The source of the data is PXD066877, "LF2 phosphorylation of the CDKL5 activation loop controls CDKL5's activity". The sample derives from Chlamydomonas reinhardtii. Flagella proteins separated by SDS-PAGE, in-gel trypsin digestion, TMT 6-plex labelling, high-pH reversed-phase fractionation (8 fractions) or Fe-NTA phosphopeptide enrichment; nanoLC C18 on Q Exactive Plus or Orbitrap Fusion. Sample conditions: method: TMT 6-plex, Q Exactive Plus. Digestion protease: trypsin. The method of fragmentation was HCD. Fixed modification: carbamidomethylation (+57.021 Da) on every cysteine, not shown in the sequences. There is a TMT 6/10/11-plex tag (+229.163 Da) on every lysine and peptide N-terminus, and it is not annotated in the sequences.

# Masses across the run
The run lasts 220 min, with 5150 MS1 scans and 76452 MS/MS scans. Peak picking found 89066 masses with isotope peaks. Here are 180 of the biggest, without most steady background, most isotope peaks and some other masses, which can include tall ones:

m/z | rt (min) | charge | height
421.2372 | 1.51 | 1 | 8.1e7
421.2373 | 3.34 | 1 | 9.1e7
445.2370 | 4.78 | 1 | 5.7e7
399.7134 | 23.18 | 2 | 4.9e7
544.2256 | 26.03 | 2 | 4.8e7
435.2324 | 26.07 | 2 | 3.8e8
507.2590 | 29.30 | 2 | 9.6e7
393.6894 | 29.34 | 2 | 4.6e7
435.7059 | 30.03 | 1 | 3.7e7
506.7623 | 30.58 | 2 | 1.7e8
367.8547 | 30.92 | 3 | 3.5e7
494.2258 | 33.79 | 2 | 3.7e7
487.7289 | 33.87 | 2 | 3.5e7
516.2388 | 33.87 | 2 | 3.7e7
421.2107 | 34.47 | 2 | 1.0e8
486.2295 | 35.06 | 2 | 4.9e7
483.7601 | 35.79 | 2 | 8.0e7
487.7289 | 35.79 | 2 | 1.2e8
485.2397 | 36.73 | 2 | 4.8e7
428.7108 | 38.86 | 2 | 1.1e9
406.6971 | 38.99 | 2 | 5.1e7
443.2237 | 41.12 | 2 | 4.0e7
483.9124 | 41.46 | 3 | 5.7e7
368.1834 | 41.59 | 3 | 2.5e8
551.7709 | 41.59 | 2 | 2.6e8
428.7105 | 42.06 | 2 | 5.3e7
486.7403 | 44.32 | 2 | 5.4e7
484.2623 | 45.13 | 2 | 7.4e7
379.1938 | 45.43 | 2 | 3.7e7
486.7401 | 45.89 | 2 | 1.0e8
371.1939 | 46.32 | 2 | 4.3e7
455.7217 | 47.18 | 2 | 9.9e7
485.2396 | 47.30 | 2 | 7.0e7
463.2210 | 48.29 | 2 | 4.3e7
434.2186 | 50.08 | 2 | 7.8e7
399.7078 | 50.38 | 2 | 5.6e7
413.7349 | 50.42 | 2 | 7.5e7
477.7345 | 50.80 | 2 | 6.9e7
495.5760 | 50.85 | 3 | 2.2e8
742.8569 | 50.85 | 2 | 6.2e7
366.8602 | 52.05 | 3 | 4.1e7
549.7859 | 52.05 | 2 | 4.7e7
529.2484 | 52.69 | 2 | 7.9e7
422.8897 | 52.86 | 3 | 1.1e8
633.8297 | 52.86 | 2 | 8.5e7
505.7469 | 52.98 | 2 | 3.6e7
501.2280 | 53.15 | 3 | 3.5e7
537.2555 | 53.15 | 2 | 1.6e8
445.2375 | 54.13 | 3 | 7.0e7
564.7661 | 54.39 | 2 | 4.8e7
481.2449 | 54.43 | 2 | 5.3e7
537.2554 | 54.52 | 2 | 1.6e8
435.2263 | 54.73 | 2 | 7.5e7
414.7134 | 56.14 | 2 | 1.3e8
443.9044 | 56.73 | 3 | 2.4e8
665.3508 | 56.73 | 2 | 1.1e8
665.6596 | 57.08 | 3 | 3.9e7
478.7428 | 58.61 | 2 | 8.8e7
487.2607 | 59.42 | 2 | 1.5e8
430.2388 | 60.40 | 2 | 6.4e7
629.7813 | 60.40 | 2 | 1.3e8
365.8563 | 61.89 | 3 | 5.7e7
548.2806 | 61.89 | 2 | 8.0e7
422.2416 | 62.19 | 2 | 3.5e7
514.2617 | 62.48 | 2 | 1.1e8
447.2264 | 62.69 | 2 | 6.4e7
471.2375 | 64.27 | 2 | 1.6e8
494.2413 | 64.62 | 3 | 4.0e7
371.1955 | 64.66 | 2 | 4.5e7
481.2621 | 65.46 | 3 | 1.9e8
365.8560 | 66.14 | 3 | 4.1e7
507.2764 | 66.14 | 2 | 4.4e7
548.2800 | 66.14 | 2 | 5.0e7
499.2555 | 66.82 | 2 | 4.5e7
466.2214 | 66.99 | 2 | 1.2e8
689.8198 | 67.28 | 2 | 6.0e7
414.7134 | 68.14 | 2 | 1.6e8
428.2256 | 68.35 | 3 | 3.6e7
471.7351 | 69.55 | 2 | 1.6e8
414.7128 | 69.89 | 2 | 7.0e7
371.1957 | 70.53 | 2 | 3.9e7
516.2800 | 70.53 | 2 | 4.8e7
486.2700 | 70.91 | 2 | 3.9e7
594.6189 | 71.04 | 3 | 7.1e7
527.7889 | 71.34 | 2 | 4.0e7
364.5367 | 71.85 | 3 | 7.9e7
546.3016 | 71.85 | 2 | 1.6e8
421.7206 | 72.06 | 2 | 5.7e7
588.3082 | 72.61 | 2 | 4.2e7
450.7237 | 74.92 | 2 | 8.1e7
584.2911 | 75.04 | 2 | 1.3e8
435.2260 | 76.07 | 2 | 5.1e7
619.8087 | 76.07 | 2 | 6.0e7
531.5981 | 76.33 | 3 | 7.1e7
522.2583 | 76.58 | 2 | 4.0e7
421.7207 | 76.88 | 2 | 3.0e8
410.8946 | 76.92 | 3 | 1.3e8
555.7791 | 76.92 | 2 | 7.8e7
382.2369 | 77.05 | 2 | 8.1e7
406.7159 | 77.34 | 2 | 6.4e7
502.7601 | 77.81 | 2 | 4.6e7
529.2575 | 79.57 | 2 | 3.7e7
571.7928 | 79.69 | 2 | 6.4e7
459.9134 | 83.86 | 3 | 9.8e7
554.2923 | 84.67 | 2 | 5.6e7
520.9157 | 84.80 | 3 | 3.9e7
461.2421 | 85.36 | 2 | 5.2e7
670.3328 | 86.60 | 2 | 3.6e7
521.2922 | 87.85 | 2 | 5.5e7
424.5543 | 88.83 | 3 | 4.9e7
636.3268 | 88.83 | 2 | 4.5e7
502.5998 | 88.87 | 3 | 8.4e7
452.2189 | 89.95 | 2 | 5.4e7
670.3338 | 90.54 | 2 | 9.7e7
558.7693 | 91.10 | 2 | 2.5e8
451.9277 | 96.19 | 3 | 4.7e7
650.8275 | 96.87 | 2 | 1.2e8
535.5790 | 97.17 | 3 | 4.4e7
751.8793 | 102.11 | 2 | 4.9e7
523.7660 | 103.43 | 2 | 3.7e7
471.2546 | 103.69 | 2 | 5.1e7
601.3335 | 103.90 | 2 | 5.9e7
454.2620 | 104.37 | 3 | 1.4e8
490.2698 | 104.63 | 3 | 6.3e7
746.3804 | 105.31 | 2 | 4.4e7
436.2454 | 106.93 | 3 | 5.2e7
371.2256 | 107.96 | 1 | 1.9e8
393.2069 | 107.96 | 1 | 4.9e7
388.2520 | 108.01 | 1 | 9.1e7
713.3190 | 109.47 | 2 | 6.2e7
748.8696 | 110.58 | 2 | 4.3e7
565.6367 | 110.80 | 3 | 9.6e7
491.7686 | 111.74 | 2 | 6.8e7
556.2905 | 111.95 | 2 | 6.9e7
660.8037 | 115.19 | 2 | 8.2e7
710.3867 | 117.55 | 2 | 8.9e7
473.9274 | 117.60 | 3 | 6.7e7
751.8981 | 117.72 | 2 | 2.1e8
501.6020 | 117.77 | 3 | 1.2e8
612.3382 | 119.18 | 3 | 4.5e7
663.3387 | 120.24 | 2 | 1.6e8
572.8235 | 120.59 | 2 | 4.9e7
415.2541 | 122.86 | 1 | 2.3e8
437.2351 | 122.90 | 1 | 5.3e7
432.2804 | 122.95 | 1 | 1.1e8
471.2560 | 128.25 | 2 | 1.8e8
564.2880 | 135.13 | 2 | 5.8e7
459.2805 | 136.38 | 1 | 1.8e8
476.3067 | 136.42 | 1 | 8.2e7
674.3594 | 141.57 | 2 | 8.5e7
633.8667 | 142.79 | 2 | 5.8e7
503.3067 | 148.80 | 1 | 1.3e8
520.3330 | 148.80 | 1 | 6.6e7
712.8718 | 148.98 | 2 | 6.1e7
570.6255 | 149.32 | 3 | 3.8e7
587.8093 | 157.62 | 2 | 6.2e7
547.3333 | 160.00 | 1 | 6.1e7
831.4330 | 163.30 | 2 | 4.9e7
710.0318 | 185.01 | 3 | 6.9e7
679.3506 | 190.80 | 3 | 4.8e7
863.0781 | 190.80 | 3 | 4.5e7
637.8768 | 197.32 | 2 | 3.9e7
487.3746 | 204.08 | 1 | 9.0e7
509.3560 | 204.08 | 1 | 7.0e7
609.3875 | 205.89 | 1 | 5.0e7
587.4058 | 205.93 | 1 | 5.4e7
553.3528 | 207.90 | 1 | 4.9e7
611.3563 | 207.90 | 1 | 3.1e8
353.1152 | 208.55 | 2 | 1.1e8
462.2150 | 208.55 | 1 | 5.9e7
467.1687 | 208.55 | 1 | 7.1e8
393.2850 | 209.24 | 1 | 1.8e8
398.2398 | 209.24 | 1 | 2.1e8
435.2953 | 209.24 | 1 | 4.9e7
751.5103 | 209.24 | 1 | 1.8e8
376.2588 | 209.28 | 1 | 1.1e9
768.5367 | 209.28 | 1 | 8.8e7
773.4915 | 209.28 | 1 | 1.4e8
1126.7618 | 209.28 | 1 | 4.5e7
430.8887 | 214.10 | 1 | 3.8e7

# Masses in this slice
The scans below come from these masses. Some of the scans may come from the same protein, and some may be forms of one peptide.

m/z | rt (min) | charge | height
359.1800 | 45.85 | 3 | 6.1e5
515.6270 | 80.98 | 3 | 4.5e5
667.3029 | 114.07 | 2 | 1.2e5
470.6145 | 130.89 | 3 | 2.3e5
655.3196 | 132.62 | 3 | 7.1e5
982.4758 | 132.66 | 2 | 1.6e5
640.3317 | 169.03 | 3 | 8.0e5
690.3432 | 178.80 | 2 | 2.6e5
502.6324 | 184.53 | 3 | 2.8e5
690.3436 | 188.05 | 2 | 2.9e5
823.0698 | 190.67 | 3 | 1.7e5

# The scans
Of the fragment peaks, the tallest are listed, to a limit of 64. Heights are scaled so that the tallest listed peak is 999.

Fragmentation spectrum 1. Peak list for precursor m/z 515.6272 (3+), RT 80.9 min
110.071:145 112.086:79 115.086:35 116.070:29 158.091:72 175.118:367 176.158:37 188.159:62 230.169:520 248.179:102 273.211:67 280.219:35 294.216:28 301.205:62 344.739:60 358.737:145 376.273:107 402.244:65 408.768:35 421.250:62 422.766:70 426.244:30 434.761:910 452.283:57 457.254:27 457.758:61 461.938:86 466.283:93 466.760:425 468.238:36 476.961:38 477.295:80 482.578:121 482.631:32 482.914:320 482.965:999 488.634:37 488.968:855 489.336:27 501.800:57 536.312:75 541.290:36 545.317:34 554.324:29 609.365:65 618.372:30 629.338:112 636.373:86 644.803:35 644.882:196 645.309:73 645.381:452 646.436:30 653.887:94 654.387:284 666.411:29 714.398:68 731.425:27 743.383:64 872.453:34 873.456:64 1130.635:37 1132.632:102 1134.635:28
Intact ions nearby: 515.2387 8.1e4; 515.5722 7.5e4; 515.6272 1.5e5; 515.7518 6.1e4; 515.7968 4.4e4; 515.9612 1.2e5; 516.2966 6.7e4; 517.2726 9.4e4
Matches:
1. KEQSAS(ph)K, probability 75%
2. something else, probability 25%
From: Uncharacterized protein (CHLRE_12g509100v5, A8IKF1), if the peptide is right
Annotation: precursor-H3PO4+++ at 482.965, tag ion at 230.169, b2++ at 358.737, y1 at 376.273, b4++ at 466.283, b6-H3PO4++ at 536.312, b3++ at 422.766, b5++ at 501.800, b1++ at 294.216, y5-H3PO4 at 731.425

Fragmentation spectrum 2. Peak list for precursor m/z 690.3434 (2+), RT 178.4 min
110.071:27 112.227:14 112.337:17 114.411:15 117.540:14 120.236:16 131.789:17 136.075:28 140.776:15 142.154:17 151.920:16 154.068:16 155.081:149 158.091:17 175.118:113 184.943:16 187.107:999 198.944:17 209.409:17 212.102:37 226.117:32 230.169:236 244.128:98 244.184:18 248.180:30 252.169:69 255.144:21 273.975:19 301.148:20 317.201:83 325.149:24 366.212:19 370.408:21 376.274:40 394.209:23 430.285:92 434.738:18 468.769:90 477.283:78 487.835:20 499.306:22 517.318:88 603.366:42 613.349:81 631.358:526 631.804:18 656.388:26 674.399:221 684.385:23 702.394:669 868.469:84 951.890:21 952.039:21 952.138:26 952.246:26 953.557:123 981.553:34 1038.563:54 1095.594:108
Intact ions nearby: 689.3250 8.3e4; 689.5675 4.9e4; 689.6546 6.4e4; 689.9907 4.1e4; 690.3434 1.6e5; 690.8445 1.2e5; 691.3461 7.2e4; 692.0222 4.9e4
Matches:
1. SLSNAPS(ph)LGGPA, probability 99%
From: UspA domain-containing protein (CHLRE_13g565250v5, A0A2K3CZ86)
Annotation: y2 at 187.107, b5 at 702.394, b4 at 631.358, tag ion at 230.169, a5 at 674.399, internal-GP at 155.081, b10-H3PO4 at 1095.594, y3 at 244.128, b2 at 430.285, b3 at 517.318, b7-H3PO4 at 868.469, b1 at 317.201, b4-H2O at 613.349, b9-H3PO4 at 1038.563, a4 at 603.366, internal-GGP at 212.102, b8-H3PO4 at 981.553, y3-H2O at 226.117, b5-H2O at 684.385, b3-H2O at 499.306, y4 at 301.148

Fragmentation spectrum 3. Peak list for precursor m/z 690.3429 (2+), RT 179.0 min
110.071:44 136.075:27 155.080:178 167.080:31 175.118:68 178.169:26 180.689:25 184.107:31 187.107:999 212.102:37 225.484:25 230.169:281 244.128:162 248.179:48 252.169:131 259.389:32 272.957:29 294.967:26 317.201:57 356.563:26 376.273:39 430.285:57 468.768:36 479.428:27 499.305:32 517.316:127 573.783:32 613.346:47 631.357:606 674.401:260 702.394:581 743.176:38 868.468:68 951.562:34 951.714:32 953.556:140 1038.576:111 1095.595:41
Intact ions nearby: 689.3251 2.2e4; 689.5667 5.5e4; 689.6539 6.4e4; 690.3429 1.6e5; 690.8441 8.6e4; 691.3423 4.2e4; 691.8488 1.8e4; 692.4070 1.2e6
Same precursor as scan 2. Recurring here: that scan's b1, b2, b3, b4, b5, y2 and y3.
Matches:
1. SLSNAPS(ph)LGGPA, probability 99%
From: UspA domain-containing protein (CHLRE_13g565250v5, A0A2K3CZ86)
Annotation: y2 at 187.107, b4 at 631.357, b5 at 702.394, tag ion at 230.169, a5 at 674.401, internal-GP at 155.080, y3 at 244.128, b3 at 517.316, b9-H3PO4 at 1038.576, b7-H3PO4 at 868.468, b1 at 317.201, b2 at 430.285, b4-H2O at 613.346, b10-H3PO4 at 1095.595, internal-GGP at 212.102, b3-H2O at 499.305

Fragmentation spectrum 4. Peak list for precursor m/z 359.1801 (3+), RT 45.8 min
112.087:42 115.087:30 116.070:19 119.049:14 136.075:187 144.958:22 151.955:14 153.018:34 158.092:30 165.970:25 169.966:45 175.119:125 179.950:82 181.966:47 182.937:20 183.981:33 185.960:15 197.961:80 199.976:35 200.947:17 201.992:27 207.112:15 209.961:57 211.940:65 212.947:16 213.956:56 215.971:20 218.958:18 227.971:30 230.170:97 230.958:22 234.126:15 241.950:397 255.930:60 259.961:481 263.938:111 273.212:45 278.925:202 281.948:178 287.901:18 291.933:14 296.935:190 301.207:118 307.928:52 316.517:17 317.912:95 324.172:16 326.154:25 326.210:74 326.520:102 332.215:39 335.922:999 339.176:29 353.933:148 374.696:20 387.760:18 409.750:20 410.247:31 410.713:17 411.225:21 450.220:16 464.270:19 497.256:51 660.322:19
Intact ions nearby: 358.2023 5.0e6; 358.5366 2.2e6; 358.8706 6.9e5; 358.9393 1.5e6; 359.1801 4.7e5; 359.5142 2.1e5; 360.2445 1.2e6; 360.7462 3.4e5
Matches: no confident match

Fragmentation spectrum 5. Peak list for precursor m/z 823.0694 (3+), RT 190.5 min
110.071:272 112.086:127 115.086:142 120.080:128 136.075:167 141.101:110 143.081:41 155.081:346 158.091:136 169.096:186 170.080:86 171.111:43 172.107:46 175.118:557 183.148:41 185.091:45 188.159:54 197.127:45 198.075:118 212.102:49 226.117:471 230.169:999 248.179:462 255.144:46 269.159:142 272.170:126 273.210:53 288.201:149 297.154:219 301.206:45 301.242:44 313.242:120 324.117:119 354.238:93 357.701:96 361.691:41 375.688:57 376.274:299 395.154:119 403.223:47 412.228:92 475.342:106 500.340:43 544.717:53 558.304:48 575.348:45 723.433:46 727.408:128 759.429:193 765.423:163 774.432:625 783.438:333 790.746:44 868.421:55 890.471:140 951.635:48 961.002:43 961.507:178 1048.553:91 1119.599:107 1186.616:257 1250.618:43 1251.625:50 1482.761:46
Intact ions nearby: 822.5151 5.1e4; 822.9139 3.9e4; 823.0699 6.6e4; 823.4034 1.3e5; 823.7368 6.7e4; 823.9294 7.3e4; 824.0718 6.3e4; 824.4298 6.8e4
Matches: none found

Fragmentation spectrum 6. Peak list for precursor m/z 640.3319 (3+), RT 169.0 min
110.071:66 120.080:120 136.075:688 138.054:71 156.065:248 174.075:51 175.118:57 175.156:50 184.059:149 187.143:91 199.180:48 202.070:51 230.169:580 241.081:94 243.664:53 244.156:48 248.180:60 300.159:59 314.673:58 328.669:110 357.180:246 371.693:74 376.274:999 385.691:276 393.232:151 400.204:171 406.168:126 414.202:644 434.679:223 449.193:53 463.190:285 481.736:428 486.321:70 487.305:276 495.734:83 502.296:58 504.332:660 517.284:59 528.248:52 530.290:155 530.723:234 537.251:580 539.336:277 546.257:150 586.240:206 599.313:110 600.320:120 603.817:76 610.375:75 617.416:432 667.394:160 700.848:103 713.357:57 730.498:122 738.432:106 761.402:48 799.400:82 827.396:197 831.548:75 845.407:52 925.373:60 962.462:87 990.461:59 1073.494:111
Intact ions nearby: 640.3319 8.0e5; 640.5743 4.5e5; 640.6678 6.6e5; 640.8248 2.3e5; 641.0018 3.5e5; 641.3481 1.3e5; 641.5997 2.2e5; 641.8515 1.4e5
Matches:
1. YHS(ph)GGGGYTLLQK, probability 99%
From: Uncharacterized protein (CHLRE_12g509100v5, A8IKF1)
Annotation: y1 at 376.274, imm(Y) at 136.075, y2 at 504.332, b7-H3PO4++ at 414.202, tag ion at 230.169, y3 at 617.416, b7++ at 463.190, b6-H3PO4++ at 385.691, y2-NH3 at 487.305, b5-H3PO4++ at 357.180, b6++ at 434.679, b9-H2O++ at 586.240, b7-H3PO4 at 827.396, b2 at 530.290, b1 at 393.232, b9-H3PO4++ at 546.257, b5++ at 406.168, y4 at 730.498, b4-H3PO4++ at 328.669, b3-H3PO4 at 599.313, b8-H3PO4++ at 495.734, y5 at 831.548, y2-H2O at 486.321, imm(H) at 110.071, b7 at 925.373, b3-H3PO4++ at 300.159, b8-H3PO4 at 990.461, a2 at 502.296, b5-H3PO4 at 713.357, y2-NH3++ at 244.156

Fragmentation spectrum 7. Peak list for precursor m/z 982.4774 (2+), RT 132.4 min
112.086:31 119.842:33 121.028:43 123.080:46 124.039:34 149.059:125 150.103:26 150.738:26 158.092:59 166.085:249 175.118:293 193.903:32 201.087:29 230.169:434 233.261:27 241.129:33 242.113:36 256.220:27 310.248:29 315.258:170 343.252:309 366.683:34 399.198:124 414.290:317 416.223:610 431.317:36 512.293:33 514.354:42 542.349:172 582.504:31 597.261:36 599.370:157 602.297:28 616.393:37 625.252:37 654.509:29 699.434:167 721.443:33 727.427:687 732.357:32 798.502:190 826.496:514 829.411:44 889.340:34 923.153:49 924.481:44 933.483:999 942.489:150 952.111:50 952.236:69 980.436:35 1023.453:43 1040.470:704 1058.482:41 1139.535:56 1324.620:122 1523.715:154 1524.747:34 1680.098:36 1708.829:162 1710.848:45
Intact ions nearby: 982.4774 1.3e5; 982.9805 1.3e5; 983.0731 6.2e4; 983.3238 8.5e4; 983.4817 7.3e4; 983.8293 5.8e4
Matches:
1. LAQGQVPGS(ph)AGGSEPGSR, probability 65%
2. LAQGQVPGSAGGS(ph)EPGSR, probability 25%
From: UspA domain-containing protein (CHLRE_13g565250v5, A0A2K3CZ86)
Annotation, taking the likeliest candidate: precursor-H3PO4++ at 933.483, y12-H3PO4 at 1040.470, b5 at 727.427, y4 at 416.223, b6 at 826.496, tag ion at 230.169, b2 at 414.290, b1 at 343.252, y1 at 175.118, a6 at 798.502, b3 at 542.349, a1 at 315.258, a5 at 699.434, b4 at 599.370, y17-H3PO4 at 1523.715, y4-NH3 at 399.198, y15-H3PO4 at 1324.620, y1-NH3 at 158.092, y13-H3PO4 at 1139.535, a3 at 514.354, internal-PGS at 242.113, imm(R-NH3) at 112.086

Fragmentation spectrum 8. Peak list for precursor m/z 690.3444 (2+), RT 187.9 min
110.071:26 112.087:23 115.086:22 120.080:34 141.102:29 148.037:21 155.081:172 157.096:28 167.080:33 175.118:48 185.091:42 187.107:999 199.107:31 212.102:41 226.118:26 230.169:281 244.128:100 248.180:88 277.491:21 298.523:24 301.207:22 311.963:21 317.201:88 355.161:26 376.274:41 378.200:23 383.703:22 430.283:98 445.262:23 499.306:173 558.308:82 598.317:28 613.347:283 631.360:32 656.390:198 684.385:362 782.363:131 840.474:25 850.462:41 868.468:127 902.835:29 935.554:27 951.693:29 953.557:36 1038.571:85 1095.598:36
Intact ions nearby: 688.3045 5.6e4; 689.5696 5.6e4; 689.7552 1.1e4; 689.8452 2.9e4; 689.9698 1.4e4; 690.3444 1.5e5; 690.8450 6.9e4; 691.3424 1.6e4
The same precursor as scan 2, but 10 min later. A modification may sit on another residue here, which would move the fragments between the two sites. Recurring here: that scan's b1, b2, y2 and y3.
Matches:
1. SLS(ph)NAPSLGGPA, probability 99%
From: UspA domain-containing protein (CHLRE_13g565250v5, A0A2K3CZ86)
Annotation: y2 at 187.107, b5-H3PO4 at 684.385, b4-H3PO4 at 613.347, tag ion at 230.169, b3-H3PO4 at 499.306, internal-GP at 155.081, b5 at 782.363, b7-H3PO4 at 868.468, y3 at 244.128, b2 at 430.283, b1 at 317.201, b9-H3PO4 at 1038.571, internal-PS at 185.091, internal-GGP at 212.102, b10-H3PO4 at 1095.598, internal-PS-H2O at 167.080, y7 at 598.317, internal-PS-CO at 157.096, y3-H2O at 226.118

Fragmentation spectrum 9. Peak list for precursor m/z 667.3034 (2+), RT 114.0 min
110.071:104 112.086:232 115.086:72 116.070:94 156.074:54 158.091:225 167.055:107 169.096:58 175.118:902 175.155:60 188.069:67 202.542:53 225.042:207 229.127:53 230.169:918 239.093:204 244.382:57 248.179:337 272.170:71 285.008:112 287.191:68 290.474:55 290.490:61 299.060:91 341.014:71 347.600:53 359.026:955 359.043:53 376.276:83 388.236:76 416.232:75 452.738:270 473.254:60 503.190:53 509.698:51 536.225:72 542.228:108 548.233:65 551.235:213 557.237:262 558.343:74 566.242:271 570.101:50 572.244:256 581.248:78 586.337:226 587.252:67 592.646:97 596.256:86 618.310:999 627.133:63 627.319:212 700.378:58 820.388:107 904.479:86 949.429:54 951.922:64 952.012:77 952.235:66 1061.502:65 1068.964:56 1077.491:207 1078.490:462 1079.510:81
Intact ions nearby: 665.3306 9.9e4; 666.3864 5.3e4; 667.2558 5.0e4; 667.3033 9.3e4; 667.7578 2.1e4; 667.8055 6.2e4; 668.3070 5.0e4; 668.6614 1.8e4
Matches:
1. GEGIGGS(ph)YER, probability 99%
From: 522875m (522875m, D5LAZ5)
Annotation: precursor-H3PO4++ at 618.310, tag ion at 230.169, y1 at 175.118, imm(R-NH3) at 112.086, b4 at 586.337, y1-NH3 at 158.091, y8-H3PO4 at 820.388, a2 at 388.236, b2 at 416.232, a4 at 558.343, b1 at 287.191, b9-H3PO4 at 1061.502, b3 at 473.254, b6 at 700.378, y9-H3PO4 at 949.429

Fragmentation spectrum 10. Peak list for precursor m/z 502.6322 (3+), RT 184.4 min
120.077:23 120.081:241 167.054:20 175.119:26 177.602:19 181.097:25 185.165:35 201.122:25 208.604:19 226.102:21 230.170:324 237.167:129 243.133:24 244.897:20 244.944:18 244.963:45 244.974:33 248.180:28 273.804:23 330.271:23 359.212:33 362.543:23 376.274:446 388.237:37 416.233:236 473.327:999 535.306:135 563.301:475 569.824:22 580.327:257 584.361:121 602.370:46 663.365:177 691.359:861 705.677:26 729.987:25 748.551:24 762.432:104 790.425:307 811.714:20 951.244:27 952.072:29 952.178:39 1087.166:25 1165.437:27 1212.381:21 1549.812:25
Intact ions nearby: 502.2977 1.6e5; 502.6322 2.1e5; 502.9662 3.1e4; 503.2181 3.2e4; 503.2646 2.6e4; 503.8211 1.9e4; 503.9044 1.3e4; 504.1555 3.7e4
Matches: no confident match

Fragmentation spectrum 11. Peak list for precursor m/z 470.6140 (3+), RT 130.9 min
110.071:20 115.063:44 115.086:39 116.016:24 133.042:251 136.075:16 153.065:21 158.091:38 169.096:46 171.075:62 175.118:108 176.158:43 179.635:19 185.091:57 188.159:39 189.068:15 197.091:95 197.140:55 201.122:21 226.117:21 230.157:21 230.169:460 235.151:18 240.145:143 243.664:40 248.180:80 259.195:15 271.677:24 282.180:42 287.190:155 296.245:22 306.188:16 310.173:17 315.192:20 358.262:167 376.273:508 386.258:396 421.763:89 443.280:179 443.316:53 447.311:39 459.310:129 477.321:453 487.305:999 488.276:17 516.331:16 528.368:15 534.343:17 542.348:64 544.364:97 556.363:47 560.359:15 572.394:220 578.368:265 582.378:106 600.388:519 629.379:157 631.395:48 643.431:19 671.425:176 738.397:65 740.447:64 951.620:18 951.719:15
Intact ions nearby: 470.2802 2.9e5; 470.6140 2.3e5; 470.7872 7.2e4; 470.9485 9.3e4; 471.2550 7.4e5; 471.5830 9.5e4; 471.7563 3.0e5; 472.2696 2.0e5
Matches:
1. GVTIACTTK at M+1, probability 90%
From: Elongation factor Tu, chloroplastic (CHLRE_12g498600v5, A0A2K3D3E1)
Annotation: b3 at 487.305, b4 at 600.388, y1 at 376.273, tag ion at 230.169, y2 at 477.321, b2 at 386.258, y3 at 578.368, imm(C(cam)) at 133.042, a4 at 572.394, b5 at 671.425, a2 at 358.262, b1 at 287.190, a3 at 459.310, b4-H2O at 582.378, y4 at 738.397, internal-VT at 201.122, y2-H2O++ at 230.157, a5 at 643.431, y3-H2O at 560.359, a1 at 259.195

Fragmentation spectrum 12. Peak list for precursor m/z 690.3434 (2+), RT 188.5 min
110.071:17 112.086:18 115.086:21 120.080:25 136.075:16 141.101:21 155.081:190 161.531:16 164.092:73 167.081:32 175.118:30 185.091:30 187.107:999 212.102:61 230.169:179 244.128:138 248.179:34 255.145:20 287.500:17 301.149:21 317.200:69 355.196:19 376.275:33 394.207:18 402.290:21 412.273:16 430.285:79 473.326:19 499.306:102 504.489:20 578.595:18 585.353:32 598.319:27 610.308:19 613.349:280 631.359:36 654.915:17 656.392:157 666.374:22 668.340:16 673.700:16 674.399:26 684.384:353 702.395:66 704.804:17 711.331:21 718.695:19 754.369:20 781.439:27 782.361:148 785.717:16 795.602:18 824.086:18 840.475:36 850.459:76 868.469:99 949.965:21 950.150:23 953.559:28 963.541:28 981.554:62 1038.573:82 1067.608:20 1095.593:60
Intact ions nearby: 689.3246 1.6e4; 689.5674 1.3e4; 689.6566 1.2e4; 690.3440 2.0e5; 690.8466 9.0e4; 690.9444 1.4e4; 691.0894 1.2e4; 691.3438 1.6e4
Same precursor as scan 2, but 10 min later. A modification may sit on another residue here, which would move the fragments between the two sites. Shared peaks include scan 2's b1, b2, y2, y3 and y4.
Matches:
1. SLS(ph)NAPSLGGPA, probability 99%
From: UspA domain-containing protein (CHLRE_13g565250v5, A0A2K3CZ86)
Annotation: y2 at 187.107, b5-H3PO4 at 684.384, b4-H3PO4 at 613.349, internal-GP at 155.081, tag ion at 230.169, b5 at 782.361, y3 at 244.128, b3-H3PO4 at 499.306, b7-H3PO4 at 868.469, b9-H3PO4 at 1038.573, b2 at 430.285, b1 at 317.200, b8-H3PO4 at 981.554, internal-GGP at 212.102, b10-H3PO4 at 1095.593, internal-PS-H2O at 167.081, internal-PS at 185.091, b6-H3PO4 at 781.439, y7 at 598.319, b4 at 711.331, y4 at 301.149, a2 at 402.290, a5 at 754.369, internal-PSLG at 355.196, b2-H2O at 412.273

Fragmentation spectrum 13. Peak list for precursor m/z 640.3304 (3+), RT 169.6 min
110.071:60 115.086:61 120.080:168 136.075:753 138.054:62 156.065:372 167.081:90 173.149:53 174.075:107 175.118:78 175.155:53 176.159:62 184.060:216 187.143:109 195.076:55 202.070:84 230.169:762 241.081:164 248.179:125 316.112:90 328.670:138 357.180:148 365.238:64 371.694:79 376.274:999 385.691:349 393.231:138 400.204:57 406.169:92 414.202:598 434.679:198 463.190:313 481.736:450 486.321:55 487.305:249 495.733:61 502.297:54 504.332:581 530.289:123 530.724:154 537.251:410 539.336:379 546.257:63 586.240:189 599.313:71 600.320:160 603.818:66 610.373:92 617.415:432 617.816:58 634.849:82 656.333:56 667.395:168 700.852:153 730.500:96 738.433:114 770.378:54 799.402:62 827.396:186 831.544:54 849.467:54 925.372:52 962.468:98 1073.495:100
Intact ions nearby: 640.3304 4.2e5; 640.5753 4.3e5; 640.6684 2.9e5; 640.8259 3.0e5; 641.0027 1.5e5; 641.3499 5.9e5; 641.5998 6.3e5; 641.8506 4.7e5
Same precursor as scan 6. Recurring here: scan 6's b6++, b7, b7++, y1, y2, y3, y4 and y5.
Matches:
1. YHS(ph)GGGGYTLLQK, probability 99%
From: Uncharacterized protein (CHLRE_12g509100v5, A8IKF1)
Annotation: y1 at 376.274, tag ion at 230.169, imm(Y) at 136.075, b7-H3PO4++ at 414.202, y2 at 504.332, y3 at 617.415, b6-H3PO4++ at 385.691, b7++ at 463.190, y2-NH3 at 487.305, b6++ at 434.679, b9-H2O++ at 586.240, b7-H3PO4 at 827.396, b5-H3PO4++ at 357.180, b4-H3PO4++ at 328.670, b1 at 393.231, b2 at 530.289, y4 at 730.500, b5++ at 406.169, b3-H3PO4 at 599.313, a1 at 365.238, b9-H3PO4++ at 546.257, b8-H3PO4++ at 495.733, imm(H) at 110.071, b4-H3PO4 at 656.333, y2-H2O at 486.321, a2 at 502.297, b6-H3PO4 at 770.378, y5 at 831.544, b7 at 925.372

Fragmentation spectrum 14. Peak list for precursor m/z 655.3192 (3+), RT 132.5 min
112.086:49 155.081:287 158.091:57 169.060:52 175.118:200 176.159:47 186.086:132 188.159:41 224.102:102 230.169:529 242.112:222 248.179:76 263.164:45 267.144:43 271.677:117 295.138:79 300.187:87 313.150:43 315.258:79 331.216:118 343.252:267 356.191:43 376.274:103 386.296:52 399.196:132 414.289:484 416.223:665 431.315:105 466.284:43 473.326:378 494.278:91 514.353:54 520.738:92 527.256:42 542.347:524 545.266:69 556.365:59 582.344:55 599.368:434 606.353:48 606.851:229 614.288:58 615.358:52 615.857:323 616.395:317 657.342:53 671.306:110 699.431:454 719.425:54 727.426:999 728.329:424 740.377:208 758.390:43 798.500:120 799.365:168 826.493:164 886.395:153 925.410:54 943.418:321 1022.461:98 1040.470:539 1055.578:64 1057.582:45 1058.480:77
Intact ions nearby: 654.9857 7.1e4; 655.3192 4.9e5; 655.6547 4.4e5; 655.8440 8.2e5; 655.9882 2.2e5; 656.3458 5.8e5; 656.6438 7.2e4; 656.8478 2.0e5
Matches:
1. LAQGQVPGSAGGS(ph)EPGSR, probability 99%
From: UspA domain-containing protein (CHLRE_13g565250v5, A0A2K3CZ86)
Annotation: b5 at 727.426, y4 at 416.223, y12-H3PO4 at 1040.470, tag ion at 230.169, b3 at 542.347, b2 at 414.289, a5 at 699.431, b4 at 599.368, y8-H3PO4 at 728.329, y11-H3PO4 at 943.418, internal-PG at 155.081, b1 at 343.252, internal-PGS at 242.112, y1 at 175.118, y9-H3PO4 at 799.365, b6 at 826.493, y10-H3PO4 at 886.395, internal-QG at 186.086, y4-NH3 at 399.196, a6 at 798.500, y7-H3PO4 at 671.306, internal-PGS-H2O at 224.102, y12-H3PO4++ at 520.738, a1 at 315.258, y5 at 545.266, y6-H3PO4 at 614.288, y1-NH3 at 158.091, b4-NH3 at 582.344, a3 at 514.353, a2 at 386.296, imm(R-NH3) at 112.086, internal-PGSA at 313.150, y5-H2O at 527.256

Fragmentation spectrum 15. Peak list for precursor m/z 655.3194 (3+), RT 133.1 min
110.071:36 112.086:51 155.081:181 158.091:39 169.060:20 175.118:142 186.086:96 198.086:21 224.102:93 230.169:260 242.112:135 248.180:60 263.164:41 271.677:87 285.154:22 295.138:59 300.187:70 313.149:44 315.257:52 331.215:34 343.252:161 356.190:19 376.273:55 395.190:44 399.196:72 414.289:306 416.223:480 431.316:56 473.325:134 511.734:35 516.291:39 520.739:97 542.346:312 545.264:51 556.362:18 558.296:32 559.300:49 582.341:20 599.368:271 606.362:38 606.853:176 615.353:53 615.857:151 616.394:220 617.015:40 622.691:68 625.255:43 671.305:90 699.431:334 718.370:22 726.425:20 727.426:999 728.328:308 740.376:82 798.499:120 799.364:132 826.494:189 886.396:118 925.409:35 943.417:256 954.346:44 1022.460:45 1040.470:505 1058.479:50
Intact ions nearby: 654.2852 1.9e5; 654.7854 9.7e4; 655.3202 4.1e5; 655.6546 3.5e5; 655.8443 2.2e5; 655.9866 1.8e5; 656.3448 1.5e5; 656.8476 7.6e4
Same precursor as scan 14. Shared peaks include scan 14's b2, b3, b4, b5, b6, y1, y4 and y5.
Matches:
1. LAQGQVPGSAGGS(ph)EPGSR, probability 99%
From: UspA domain-containing protein (CHLRE_13g565250v5, A0A2K3CZ86)
Annotation: b5 at 727.426, y12-H3PO4 at 1040.470, y4 at 416.223, a5 at 699.431, b3 at 542.346, y8-H3PO4 at 728.328, b2 at 414.289, b4 at 599.368, tag ion at 230.169, y11-H3PO4 at 943.417, b6 at 826.494, internal-PG at 155.081, b1 at 343.252, y1 at 175.118, internal-PGS at 242.112, y9-H3PO4 at 799.364, a6 at 798.499, y10-H3PO4 at 886.396, y12-H3PO4++ at 520.739, internal-QG at 186.086, internal-PGS-H2O at 224.102, y7-H3PO4 at 671.305, y4-NH3 at 399.196, a1 at 315.257, imm(R-NH3) at 112.086, y5 at 545.264, internal-PGSA at 313.149, y1-NH3 at 158.091, internal-GQV at 285.154, b4-NH3 at 582.341

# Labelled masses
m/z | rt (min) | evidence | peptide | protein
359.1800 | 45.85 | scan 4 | unknown | -
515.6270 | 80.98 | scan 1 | KEQSAS(ph)K (uncertain) | Uncharacterized protein (A8IKF1), if the peptide is right
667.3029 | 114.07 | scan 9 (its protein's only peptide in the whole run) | GEGIGGS(ph)YER | 522875m (D5LAZ5) (rests on one peptide)
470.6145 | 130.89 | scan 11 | GVTIACTTK at M+1 | Elongation factor Tu, chloroplastic (A0A2K3D3E1)
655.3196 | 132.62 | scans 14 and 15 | LAQGQVPGSAGGS(ph)EPGSR | UspA domain-containing protein (A0A2K3CZ86)
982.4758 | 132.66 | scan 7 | LAQGQVPGS(ph)AGGSEPGSR (site uncertain) | UspA domain-containing protein (A0A2K3CZ86)
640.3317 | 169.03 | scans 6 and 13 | YHS(ph)GGGGYTLLQK | Uncharacterized protein (A8IKF1)
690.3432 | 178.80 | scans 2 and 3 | SLSNAPS(ph)LGGPA | UspA domain-containing protein (A0A2K3CZ86)
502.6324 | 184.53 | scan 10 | unknown | -
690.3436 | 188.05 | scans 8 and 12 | SLS(ph)NAPSLGGPA | UspA domain-containing protein (A0A2K3CZ86)
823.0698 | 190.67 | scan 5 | unknown | -

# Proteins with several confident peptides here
- Scans 2, 3, 7, 8, 12, 14 and 15: 2 peptides of UspA domain-containing protein (CHLRE_13g565250v5, A0A2K3CZ86). These scans cover residues 194-223 of its 223 residues.